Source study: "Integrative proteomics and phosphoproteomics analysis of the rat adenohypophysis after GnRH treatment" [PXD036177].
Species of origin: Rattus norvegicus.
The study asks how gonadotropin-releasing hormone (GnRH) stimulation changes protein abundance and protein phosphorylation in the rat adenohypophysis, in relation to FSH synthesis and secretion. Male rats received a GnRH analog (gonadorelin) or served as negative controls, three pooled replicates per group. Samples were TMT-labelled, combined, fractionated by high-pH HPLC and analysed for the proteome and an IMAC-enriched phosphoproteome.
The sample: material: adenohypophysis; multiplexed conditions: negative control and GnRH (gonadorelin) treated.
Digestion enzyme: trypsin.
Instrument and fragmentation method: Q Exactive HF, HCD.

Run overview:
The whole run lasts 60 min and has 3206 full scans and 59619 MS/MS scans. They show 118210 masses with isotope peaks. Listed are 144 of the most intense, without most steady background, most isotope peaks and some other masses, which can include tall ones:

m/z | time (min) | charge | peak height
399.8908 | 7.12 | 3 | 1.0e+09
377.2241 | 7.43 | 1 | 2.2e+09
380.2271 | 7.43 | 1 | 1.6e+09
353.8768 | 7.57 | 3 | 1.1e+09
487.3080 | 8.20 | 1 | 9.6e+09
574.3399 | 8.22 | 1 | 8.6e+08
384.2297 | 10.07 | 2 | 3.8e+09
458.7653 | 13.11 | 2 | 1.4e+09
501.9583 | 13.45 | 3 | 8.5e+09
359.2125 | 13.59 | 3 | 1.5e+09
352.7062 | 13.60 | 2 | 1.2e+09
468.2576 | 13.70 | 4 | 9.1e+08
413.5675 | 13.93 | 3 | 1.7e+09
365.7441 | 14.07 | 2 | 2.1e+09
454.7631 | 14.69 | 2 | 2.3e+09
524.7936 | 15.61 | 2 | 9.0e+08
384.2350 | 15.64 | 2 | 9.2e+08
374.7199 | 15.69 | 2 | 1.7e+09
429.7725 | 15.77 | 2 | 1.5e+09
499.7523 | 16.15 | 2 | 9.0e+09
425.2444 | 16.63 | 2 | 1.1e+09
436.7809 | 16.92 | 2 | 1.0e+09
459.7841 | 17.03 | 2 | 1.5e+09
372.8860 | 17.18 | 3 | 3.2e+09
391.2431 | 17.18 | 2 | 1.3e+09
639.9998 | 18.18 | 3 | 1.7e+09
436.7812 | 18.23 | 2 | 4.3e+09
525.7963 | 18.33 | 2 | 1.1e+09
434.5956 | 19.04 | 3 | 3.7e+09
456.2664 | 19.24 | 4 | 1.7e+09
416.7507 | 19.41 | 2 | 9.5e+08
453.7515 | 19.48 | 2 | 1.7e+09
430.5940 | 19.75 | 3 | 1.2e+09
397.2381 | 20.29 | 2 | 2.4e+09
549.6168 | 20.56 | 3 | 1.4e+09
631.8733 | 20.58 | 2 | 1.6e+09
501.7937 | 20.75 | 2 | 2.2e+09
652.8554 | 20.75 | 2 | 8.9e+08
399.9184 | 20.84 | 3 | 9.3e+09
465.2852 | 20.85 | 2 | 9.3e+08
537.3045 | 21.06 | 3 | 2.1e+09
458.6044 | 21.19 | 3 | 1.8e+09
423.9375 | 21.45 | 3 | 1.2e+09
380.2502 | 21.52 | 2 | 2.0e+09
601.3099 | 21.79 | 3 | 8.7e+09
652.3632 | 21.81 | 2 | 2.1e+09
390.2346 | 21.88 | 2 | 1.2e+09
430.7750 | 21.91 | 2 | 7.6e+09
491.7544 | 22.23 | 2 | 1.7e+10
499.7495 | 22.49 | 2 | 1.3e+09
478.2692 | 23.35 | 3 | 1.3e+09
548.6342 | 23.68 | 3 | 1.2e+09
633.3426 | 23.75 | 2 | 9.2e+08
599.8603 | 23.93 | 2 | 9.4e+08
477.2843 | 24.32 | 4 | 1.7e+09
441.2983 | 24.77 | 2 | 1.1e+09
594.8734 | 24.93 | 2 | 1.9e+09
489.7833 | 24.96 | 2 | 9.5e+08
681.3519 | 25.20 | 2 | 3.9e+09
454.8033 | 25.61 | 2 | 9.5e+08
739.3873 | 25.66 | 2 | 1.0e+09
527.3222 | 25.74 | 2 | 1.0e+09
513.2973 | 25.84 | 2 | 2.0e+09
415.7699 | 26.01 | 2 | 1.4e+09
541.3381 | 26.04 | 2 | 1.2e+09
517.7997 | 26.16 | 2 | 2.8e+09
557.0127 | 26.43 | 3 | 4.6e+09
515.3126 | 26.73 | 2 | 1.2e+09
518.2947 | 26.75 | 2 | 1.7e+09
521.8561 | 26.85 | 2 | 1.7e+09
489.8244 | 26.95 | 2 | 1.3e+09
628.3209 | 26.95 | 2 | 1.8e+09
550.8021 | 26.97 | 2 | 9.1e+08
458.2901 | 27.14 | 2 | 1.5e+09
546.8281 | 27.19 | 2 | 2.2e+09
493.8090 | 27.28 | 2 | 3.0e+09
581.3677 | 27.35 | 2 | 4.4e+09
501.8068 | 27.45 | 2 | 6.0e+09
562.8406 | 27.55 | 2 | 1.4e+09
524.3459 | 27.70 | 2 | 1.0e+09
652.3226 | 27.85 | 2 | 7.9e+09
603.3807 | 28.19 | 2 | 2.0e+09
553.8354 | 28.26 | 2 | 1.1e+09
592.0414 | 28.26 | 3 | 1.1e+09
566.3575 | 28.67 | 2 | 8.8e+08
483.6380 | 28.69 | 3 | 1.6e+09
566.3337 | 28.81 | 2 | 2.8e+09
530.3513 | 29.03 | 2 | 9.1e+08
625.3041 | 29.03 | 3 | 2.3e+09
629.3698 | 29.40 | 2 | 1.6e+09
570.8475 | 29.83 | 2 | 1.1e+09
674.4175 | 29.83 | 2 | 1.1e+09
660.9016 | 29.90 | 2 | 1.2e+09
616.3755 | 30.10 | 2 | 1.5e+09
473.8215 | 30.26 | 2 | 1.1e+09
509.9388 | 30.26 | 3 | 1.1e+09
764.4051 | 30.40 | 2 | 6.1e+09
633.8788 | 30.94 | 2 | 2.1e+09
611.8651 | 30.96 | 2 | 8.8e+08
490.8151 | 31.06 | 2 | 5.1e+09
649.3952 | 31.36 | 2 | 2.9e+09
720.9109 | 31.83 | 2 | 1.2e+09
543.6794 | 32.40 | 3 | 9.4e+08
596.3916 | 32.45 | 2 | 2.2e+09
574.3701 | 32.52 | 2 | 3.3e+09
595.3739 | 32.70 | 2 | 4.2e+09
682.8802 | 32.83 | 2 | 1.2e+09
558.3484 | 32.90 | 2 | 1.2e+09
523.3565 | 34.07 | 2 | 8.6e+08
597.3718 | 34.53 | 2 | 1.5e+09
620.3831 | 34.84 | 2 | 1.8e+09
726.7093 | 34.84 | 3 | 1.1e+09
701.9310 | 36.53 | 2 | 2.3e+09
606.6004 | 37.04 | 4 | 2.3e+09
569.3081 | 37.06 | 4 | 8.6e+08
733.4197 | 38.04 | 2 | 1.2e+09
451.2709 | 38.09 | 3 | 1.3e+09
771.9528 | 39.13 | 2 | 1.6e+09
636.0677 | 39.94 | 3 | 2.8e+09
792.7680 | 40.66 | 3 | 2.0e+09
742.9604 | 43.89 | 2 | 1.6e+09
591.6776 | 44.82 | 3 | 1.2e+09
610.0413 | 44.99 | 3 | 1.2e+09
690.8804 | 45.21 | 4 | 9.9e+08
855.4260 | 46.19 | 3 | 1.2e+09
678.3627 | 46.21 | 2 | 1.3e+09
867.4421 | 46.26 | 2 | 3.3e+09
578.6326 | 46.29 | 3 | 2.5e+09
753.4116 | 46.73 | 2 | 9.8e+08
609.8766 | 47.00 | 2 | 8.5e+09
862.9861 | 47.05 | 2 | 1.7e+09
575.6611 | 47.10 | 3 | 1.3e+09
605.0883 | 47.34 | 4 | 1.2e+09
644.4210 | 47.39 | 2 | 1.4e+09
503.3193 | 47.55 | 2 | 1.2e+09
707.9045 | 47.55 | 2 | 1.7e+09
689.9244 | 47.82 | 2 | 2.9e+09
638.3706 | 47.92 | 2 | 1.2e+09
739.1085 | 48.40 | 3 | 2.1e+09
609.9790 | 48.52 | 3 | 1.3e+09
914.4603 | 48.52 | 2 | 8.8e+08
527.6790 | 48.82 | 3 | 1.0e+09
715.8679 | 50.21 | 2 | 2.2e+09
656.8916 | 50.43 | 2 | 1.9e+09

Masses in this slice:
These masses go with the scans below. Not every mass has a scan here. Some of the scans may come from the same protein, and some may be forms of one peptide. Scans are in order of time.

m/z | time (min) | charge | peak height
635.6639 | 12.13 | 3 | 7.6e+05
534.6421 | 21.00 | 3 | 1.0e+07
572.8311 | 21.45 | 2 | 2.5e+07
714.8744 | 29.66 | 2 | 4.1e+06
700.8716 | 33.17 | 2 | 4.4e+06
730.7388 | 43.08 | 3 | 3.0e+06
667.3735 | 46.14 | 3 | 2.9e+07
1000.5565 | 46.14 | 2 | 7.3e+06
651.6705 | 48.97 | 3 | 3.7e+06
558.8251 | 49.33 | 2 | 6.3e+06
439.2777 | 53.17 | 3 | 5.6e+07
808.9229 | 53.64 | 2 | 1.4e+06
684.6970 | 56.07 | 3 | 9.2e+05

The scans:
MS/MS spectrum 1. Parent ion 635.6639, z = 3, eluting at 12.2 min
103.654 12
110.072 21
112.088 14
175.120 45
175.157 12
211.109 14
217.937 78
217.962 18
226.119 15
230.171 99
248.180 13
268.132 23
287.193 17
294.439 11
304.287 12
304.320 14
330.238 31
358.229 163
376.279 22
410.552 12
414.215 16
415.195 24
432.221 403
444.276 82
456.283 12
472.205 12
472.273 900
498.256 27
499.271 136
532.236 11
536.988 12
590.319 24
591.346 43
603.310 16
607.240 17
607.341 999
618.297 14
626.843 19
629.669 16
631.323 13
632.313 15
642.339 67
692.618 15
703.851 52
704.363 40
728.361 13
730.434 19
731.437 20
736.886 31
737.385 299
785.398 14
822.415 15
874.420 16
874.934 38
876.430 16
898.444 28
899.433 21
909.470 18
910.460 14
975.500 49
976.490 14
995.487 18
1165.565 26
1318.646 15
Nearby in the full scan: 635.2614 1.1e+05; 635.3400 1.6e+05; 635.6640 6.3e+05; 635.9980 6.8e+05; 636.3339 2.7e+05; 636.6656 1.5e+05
Top hit: unassigned

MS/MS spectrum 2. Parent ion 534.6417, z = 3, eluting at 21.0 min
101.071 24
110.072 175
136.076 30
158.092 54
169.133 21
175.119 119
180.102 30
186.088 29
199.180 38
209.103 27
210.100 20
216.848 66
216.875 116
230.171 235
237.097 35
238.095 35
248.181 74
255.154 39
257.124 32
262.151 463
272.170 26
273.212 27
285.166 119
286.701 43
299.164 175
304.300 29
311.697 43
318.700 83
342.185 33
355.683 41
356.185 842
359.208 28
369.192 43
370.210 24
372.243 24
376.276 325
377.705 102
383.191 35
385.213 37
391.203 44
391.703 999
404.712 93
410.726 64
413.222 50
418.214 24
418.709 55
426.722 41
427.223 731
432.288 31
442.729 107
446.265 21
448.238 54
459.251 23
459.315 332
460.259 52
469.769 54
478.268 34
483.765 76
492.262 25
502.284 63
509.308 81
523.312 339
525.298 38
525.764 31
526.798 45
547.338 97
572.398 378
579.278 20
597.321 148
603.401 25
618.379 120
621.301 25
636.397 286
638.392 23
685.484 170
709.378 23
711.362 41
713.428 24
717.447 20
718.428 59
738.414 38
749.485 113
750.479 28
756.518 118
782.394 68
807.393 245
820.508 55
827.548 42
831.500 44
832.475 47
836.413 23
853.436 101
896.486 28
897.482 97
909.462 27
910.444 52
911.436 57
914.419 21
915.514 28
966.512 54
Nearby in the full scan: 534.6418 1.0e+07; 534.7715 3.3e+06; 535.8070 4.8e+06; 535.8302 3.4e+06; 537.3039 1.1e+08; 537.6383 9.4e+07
Top hit: [TMT6plex]-ETHNAAIIM[Oxidation]K[TMT6plex] (almost certain)
Annotation: y1 = 376.276; y2 = 523.312; y3 = 636.397; y3++ = 318.700; y4 = 749.485; y5 = 820.508; b1 = 359.208; b2 = 460.259; b3 = 597.321; b3++ = 299.164; b4 = 711.362; b4++ = 356.185; b5 = 782.394; b5++ = 391.703; b6 = 853.436; b6++ = 427.223; b7 = 966.512; b7++ = 483.765; y2-CH4SO = 459.315; y3-CH4SO = 572.398; y3-CH4SO++ = 286.701; y4-CH4SO = 685.484; y5-CH4SO = 756.518; b5-NH3++ = 383.191; b6-NH3 = 836.413; b6-H2O++ = 418.214; b6-NH3++ = 418.709; int. NA-CO = 158.092; int. NA = 186.088; int. NAA = 257.124; int. NAAI = 370.210; imm(H) = 110.072; intact tag = 230.171

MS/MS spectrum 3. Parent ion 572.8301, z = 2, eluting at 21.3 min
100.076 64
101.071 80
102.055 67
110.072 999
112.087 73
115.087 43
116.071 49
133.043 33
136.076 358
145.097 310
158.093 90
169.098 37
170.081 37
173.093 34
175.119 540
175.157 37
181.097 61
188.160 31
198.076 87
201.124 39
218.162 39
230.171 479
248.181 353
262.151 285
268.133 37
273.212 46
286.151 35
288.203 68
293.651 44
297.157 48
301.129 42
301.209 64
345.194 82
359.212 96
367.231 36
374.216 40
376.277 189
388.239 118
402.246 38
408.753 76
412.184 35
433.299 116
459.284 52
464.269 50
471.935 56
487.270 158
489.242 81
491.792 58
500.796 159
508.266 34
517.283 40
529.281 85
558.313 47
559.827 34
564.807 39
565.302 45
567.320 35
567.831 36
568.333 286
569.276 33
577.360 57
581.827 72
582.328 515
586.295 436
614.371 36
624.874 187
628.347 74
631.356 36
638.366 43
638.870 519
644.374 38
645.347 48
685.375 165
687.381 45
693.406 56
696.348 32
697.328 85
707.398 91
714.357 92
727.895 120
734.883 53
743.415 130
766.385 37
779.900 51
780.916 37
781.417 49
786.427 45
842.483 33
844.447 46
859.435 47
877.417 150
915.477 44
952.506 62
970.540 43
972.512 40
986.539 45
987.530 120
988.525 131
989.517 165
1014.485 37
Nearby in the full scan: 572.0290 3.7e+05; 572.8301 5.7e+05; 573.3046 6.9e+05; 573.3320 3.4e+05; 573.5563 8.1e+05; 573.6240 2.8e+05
Top hit: [TMT6plex]-AAELEVQR (highly likely)
Annotation: y1 = 175.119; y3 = 402.246; y5 = 644.374; y7 = 844.447; b1 = 301.209; b4 = 614.371; b5 = 743.415; b6 = 842.483; b7 = 970.540; y1-NH3 = 158.093; y2-NH3 = 286.151; a1 = 273.212; imm(Q) = 101.071; imm(E) = 102.055; imm(R-NH3) = 112.087; intact tag = 230.171

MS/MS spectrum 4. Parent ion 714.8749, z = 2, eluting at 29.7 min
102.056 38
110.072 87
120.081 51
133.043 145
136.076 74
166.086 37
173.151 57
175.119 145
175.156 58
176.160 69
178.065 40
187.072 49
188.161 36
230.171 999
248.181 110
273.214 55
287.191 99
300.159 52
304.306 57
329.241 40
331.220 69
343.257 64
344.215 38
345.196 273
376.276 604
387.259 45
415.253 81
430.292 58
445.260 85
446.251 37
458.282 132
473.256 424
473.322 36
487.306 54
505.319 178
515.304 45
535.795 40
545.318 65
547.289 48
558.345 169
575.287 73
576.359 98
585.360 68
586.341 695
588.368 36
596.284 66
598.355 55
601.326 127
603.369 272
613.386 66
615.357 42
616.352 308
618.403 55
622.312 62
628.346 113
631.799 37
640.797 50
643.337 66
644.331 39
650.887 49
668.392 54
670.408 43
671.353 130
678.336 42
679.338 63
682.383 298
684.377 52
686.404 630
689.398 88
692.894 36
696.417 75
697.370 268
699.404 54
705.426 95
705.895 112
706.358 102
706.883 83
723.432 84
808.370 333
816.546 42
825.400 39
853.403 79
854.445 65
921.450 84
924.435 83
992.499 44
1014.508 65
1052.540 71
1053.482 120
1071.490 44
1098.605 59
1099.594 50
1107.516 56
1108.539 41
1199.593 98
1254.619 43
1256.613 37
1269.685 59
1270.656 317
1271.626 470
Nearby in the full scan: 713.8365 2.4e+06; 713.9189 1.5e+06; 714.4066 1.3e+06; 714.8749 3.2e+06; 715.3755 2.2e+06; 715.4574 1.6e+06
Top hit: [TMT6plex]-GQC[Carbamidomethyl]MFAEK[TMT6plex] (almost certain)
Annotation: y1 = 376.276; y2 = 505.319; y3 = 576.359; y4 = 723.432; y6 = 1014.508; b1 = 287.191; b2 = 415.253; b3 = 575.287; b5 = 853.403; b6 = 924.435; b7 = 1053.482; y2-H2O = 487.306; y3-H2O = 558.345; y4-H2O = 705.426; a2 = 387.259; a3 = 547.289; a5 = 825.400; parent-NH3++ = 706.358; imm(E) = 102.056; imm(F) = 120.081; imm(C(cam)) = 133.043; intact tag = 230.171

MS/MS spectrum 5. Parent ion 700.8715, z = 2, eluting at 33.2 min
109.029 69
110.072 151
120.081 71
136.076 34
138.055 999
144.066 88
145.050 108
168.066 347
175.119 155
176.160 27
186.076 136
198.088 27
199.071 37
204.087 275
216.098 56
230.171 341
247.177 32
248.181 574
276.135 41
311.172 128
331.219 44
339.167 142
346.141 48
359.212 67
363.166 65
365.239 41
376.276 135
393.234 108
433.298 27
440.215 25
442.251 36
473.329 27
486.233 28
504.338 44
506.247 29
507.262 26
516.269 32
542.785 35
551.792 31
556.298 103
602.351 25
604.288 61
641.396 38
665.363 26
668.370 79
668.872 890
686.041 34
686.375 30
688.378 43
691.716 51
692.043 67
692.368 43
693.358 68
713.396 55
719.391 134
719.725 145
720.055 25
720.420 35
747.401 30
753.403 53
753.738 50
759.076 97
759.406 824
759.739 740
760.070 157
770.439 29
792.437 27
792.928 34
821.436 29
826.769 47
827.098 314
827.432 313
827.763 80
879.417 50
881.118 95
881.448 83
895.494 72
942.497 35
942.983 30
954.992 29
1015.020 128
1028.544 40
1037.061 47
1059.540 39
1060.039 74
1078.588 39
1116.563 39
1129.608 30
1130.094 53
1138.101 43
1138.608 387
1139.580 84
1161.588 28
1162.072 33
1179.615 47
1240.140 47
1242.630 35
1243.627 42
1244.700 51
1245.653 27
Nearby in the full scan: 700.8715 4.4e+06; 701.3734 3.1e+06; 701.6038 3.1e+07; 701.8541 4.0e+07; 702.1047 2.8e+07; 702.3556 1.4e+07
Top hit: [TMT6plex]-EM[Oxidation]PSMFGK[TMT6plex] (highly likely)
Annotation: y1 = 376.276; y2 = 433.298; y6 = 895.494; b1 = 359.212; b2 = 506.247; b2-CH4SO = 442.251; a1 = 331.219; parent-CH4SO++ = 668.872; parent-NH3++ = 692.368; imm(F) = 120.081; intact tag = 230.171

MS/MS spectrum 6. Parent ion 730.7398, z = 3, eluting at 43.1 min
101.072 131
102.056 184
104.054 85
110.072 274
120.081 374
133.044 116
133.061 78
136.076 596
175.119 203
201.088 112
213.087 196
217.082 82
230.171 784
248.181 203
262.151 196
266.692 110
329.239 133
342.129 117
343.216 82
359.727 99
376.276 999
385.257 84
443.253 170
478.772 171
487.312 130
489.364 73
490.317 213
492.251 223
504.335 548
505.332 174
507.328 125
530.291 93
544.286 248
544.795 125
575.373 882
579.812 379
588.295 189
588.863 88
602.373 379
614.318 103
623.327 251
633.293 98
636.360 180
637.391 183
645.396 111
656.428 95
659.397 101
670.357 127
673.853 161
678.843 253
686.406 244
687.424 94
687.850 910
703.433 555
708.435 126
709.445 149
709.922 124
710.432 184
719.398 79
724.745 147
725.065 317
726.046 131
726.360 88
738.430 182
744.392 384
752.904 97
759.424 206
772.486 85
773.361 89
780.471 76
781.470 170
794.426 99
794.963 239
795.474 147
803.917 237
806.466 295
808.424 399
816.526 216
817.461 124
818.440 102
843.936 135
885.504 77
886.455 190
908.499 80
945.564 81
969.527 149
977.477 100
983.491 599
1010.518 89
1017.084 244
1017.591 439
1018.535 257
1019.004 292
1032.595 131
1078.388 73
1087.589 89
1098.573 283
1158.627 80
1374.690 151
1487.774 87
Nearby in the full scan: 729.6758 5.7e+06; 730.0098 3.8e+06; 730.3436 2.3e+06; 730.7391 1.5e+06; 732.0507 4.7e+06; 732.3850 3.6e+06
Top hit: [TMT6plex]-RQELEAMASELQAQK[TMT6plex] (almost certain)
Annotation: y1 = 376.276; y2 = 504.335; y3 = 575.373; y4 = 703.433; y5 = 816.526; y6 = 945.564; y7 = 1032.595; b5 = 885.504; b5++ = 443.253; b6++ = 478.772; b7 = 1087.589; b7++ = 544.286; b8 = 1158.627; b8++ = 579.812; b9++ = 623.327; b10 = 1374.690; b10++ = 687.850; b11 = 1487.774; b11++ = 744.392; b12++ = 808.424; b13++ = 843.936; y2-NH3 = 487.312; y4-NH3 = 686.406; b9-H2O++ = 614.318; b10-H2O++ = 678.843; parent-H2O+++ = 724.745; parent-NH3+++ = 725.065; imm(Q) = 101.072; imm(E) = 102.056; imm(M) = 104.054; intact tag = 230.171

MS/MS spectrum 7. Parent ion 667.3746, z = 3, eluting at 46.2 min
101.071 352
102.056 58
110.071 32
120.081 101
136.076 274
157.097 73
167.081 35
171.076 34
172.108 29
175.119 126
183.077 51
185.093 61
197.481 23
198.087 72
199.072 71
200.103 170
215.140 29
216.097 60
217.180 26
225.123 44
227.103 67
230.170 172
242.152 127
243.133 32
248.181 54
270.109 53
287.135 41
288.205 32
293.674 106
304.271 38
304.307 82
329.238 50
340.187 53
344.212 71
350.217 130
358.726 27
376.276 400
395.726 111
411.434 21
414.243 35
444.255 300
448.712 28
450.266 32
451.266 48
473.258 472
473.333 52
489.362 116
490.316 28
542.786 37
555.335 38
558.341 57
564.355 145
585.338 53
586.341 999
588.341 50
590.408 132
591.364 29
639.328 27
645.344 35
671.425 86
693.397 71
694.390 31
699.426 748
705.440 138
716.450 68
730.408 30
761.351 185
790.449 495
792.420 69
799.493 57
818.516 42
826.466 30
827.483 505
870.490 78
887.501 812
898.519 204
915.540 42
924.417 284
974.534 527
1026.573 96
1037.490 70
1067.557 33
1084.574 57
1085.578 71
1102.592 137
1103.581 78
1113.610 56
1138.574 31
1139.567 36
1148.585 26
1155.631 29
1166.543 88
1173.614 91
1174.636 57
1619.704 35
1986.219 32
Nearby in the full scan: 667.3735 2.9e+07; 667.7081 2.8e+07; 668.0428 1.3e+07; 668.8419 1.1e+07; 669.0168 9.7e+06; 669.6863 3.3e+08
Top hit: [TMT6plex]-NELLQAQSPPELYLR (almost certain)
Annotation: y1 = 175.119; y2 = 288.205; y3 = 451.266; y4 = 564.355; y5 = 693.397; y6 = 790.449; y6++ = 395.726; y7 = 887.501; y7++ = 444.255; y8 = 974.534; y9 = 1102.592; y10 = 1173.614; b1 = 344.212; b2 = 473.258; b3 = 586.341; b4 = 699.426; b5 = 827.483; b6 = 898.519; b7 = 1026.573; b8 = 1113.610; y9-H2O = 1084.574; y9-NH3 = 1085.578; y9-H2O++ = 542.786; y10-H2O = 1155.631; a3 = 558.341; a5 = 799.493; int. SP-CO = 157.097; int. SP-H2O = 167.081; int. QA-CO = 172.108; int. SP = 185.093; int. QS-H2O = 198.087; int. QA = 200.103; int. EL-CO = 215.140; int. QS = 216.097; int. EL-H2O = 225.123; int. PE = 227.103; int. LQ = 242.152; int. EL = 243.133; int. AQS = 287.135; int. PEL = 340.187; imm(Q) = 101.071; imm(E) = 102.056; imm(Y) = 136.076; intact tag = 230.170

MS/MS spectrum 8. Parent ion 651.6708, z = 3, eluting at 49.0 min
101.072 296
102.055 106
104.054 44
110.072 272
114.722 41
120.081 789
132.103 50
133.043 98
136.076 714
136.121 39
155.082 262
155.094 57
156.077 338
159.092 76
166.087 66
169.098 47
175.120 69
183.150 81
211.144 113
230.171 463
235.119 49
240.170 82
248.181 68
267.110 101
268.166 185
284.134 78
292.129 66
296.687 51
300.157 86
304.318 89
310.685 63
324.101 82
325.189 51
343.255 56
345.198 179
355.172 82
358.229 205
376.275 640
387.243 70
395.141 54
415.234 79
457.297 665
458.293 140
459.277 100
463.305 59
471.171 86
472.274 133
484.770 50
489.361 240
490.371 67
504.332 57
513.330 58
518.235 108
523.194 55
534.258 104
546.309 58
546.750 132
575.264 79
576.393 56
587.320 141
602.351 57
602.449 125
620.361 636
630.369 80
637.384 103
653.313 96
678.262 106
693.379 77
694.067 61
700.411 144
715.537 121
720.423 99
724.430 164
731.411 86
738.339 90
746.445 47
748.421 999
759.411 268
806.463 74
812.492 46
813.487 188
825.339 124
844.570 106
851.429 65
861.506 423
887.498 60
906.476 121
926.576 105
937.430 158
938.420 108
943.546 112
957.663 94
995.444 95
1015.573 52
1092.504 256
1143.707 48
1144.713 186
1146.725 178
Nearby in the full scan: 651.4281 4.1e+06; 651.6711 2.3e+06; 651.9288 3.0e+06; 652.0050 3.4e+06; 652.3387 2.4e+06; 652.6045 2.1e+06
Top hit: [TMT6plex]-QVYQLPGLFC[Carbamidomethyl]YAQH (almost certain)
Annotation: y1 = 156.077; y2 = 284.134; y3 = 355.172; y4 = 518.235; y5 = 678.262; y6 = 825.339; y7 = 938.420; y8 = 995.444; y9 = 1092.504; y9++ = 546.750; b1 = 358.229; b2 = 457.297; b3 = 620.361; b4 = 748.421; b5 = 861.506; b7 = 1015.573; y2-NH3 = 267.110; b3-H2O = 602.351; a4 = 720.423; int. PG = 155.082; int. LP-CO = 183.150; int. LP = 211.144; int. LPG = 268.166; int. YQ = 292.129; int. C[Carbamidomethyl]Y = 324.101; int. C[Carbamidomethyl]YA = 395.141; int. PGLF = 415.234; int. FC[Carbamidomethyl]Y = 471.171; int. C[Carbamidomethyl]YAQ = 523.194; int. PGLFC[Carbamidomethyl] = 575.264; imm(Q) = 101.072; imm(H) = 110.072; imm(F) = 120.081; imm(C(cam)) = 133.043; imm(Y) = 136.076; intact tag = 230.171

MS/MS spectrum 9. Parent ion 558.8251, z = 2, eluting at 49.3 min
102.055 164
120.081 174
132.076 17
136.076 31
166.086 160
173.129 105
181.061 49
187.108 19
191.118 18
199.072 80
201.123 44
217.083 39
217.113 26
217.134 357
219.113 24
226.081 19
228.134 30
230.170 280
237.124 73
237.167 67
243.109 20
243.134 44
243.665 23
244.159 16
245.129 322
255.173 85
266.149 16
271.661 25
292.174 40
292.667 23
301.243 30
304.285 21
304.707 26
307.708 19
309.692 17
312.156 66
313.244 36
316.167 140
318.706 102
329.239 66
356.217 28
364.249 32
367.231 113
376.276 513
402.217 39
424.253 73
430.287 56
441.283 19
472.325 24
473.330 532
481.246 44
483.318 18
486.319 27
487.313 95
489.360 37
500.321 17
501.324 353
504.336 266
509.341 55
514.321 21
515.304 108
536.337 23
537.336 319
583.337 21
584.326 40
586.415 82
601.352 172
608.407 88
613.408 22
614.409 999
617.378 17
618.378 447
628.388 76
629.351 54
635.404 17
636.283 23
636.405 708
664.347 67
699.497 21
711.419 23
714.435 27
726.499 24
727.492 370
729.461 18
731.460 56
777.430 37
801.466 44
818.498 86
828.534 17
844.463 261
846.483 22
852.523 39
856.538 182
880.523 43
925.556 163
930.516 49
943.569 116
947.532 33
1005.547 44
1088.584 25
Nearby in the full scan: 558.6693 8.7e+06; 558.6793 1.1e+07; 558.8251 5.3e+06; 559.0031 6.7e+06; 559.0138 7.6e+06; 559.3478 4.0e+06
Top hit: [TMT6plex]-HGLVPFAF (highly likely)
Annotation: y1 = 166.086; y2 = 237.124; y4 = 481.246; b1 = 367.231; b2 = 424.253; b3 = 537.336; b4 = 636.405; b4++ = 318.706; b6 = 880.523; y2-H2O = 219.113; a3 = 509.341; a4 = 608.407; imm(F) = 120.081; intact tag = 230.170

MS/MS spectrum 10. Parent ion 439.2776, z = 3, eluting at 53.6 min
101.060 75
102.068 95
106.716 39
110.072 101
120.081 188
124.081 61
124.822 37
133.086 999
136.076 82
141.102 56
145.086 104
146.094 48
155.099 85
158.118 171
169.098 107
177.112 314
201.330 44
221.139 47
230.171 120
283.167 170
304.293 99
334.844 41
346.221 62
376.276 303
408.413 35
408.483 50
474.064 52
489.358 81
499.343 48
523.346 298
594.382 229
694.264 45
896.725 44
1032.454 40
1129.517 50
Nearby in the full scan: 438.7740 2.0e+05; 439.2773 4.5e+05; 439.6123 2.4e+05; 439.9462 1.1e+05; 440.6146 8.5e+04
Top hit: unknown

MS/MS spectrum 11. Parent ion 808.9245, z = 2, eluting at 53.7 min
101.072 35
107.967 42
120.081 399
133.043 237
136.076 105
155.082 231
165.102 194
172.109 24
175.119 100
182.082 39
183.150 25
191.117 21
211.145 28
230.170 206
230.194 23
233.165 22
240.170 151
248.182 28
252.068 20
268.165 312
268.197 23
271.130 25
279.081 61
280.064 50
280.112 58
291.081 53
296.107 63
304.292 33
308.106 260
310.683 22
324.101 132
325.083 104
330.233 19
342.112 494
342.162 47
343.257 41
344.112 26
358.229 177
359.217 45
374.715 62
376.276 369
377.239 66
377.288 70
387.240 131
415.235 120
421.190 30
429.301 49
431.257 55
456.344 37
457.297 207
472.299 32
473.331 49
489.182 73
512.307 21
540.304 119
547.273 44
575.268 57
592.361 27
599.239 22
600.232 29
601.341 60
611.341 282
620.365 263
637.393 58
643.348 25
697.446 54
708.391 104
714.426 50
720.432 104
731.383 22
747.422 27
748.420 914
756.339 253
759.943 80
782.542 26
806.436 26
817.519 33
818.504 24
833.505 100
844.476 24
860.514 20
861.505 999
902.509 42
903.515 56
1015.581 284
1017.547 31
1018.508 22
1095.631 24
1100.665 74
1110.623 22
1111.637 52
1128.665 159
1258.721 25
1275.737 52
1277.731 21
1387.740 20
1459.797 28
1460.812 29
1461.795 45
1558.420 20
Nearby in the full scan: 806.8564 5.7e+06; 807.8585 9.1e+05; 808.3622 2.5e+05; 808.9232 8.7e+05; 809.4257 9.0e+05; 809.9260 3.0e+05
Against scan 8, this peptide measures about 336.16 Da lighter. Recurring here: scan 8's b1, b2, b3, b4, b5 and b7. Shifted by that mass: that scan's y4 to 182.082 (y1 here), y5 to 342.112 (y2 here), y6 to 489.182 (y3 here), y9 to 756.339 (y6 here).
Top hit: [TMT6plex]-QVYQLPGLFC[Carbamidomethyl]Y (almost certain)
Annotation: y1 = 182.082; y2 = 342.112; y3 = 489.182; y6 = 756.339; b1 = 358.229; b2 = 457.297; b3 = 620.365; b4 = 748.420; b5 = 861.505; b7 = 1015.581; b8 = 1128.665; b9 = 1275.737; y2-H2O = 324.101; b5-NH3 = 844.476; b8-NH3 = 1111.637; a1 = 330.233; a2 = 429.301; a3 = 592.361; a5 = 833.505; a8 = 1100.665; int. PG = 155.082; int. LP-CO = 183.150; int. LP = 211.145; int. LPG = 268.165; int. FC[Carbamidomethyl]-CO = 280.112; int. FC[Carbamidomethyl] = 308.106; int. PGLF = 415.235; int. LFC[Carbamidomethyl] = 421.190; int. PGLFC[Carbamidomethyl] = 575.268; imm(Q) = 101.072; imm(F) = 120.081; imm(C(cam)) = 133.043; imm(Y) = 136.076; intact tag = 230.170

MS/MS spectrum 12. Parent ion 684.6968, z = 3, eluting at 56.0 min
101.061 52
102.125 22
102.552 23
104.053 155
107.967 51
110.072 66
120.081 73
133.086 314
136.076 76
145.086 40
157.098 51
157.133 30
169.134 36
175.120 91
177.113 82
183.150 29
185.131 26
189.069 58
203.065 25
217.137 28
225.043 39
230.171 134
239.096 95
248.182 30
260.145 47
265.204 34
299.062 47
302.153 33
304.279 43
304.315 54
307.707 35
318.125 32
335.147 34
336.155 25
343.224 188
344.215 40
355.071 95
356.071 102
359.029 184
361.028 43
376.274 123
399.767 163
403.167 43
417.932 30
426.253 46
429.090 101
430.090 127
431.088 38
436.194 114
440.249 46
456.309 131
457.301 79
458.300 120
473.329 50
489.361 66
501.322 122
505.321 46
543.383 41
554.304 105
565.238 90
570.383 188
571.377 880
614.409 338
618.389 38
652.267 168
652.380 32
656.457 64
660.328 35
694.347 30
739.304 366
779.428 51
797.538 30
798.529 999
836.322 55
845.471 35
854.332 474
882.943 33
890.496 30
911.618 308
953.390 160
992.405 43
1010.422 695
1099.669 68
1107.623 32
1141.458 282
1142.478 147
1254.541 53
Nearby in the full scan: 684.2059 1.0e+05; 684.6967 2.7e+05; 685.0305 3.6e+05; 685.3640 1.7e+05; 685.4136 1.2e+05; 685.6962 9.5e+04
Top hit: [TMT6plex]-GTLIALLMGVDSSETC[Carbamidomethyl]R (almost certain)
Annotation: y1 = 175.120; y2 = 335.147; y3 = 436.194; y4 = 565.238; y5 = 652.267; y6 = 739.304; y7 = 854.332; y8 = 953.390; y9 = 1010.422; y10 = 1141.458; y11 = 1254.541; b3 = 501.322; b4 = 614.409; b6 = 798.529; b7 = 911.618; b9 = 1099.669; y2-NH3 = 318.125; y7-H2O = 836.322; y9-H2O = 992.405; a3 = 473.329; int. GV = 157.098; int. MG = 189.069; int. DS = 203.065; int. LMG = 302.153; int. MGVD = 403.167; imm(M) = 104.053; intact tag = 230.171

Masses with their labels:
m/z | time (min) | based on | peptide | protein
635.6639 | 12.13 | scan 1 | unlabelled | -
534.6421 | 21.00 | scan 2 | [TMT6plex]-ETHNAAIIM[Oxidation]K[TMT6plex] | Gmfb
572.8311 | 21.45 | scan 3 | [TMT6plex]-AAELEVQR | Ppl
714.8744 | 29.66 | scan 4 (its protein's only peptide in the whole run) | [TMT6plex]-GQC[Carbamidomethyl]MFAEK[TMT6plex] | Edem3 (rests on one peptide)
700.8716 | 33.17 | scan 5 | [TMT6plex]-EM[Oxidation]PSMFGK[TMT6plex] | Ehd4
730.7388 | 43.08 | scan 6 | [TMT6plex]-RQELEAMASELQAQK[TMT6plex] | Ppl
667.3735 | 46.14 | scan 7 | [TMT6plex]-NELLQAQSPPELYLR | Bag5
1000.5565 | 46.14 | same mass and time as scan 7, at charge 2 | [TMT6plex]-NELLQAQSPPELYLR | Bag5
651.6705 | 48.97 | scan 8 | [TMT6plex]-QVYQLPGLFC[Carbamidomethyl]YAQH | Mitochondrial carrier homolog 2 (C. elegans) (Predicted), isoform CRA_b (A6HN83)
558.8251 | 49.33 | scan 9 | [TMT6plex]-HGLVPFAF | Srsf9
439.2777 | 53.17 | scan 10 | unlabelled | -
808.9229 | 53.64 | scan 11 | [TMT6plex]-QVYQLPGLFC[Carbamidomethyl]Y | Mitochondrial carrier homolog 2 (C. elegans) (Predicted), isoform CRA_b (A6HN83)
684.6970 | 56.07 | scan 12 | [TMT6plex]-GTLIALLMGVDSSETC[Carbamidomethyl]R | Bag5

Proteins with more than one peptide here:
- Scans 3 and 6: 2 peptides of Periplakin (Ppl, A6K4P2). These scans cover residues 650-664 and 1413-1420 of its 1754 residues.
- Scans 7 and 12: 2 peptides of BAG family molecular chaperone regulator 5 (Bag5, Q5QJC9). These scans cover residues 198-214 and 291-305 of its 447 residues.
- Scans 8 and 11: 2 peptides of Mitochondrial carrier homolog 2 (C. elegans) (Predicted), isoform CRA_b (Mtch2_predicted, A6HN83). These scans cover residues 47-60 of its 183 residues.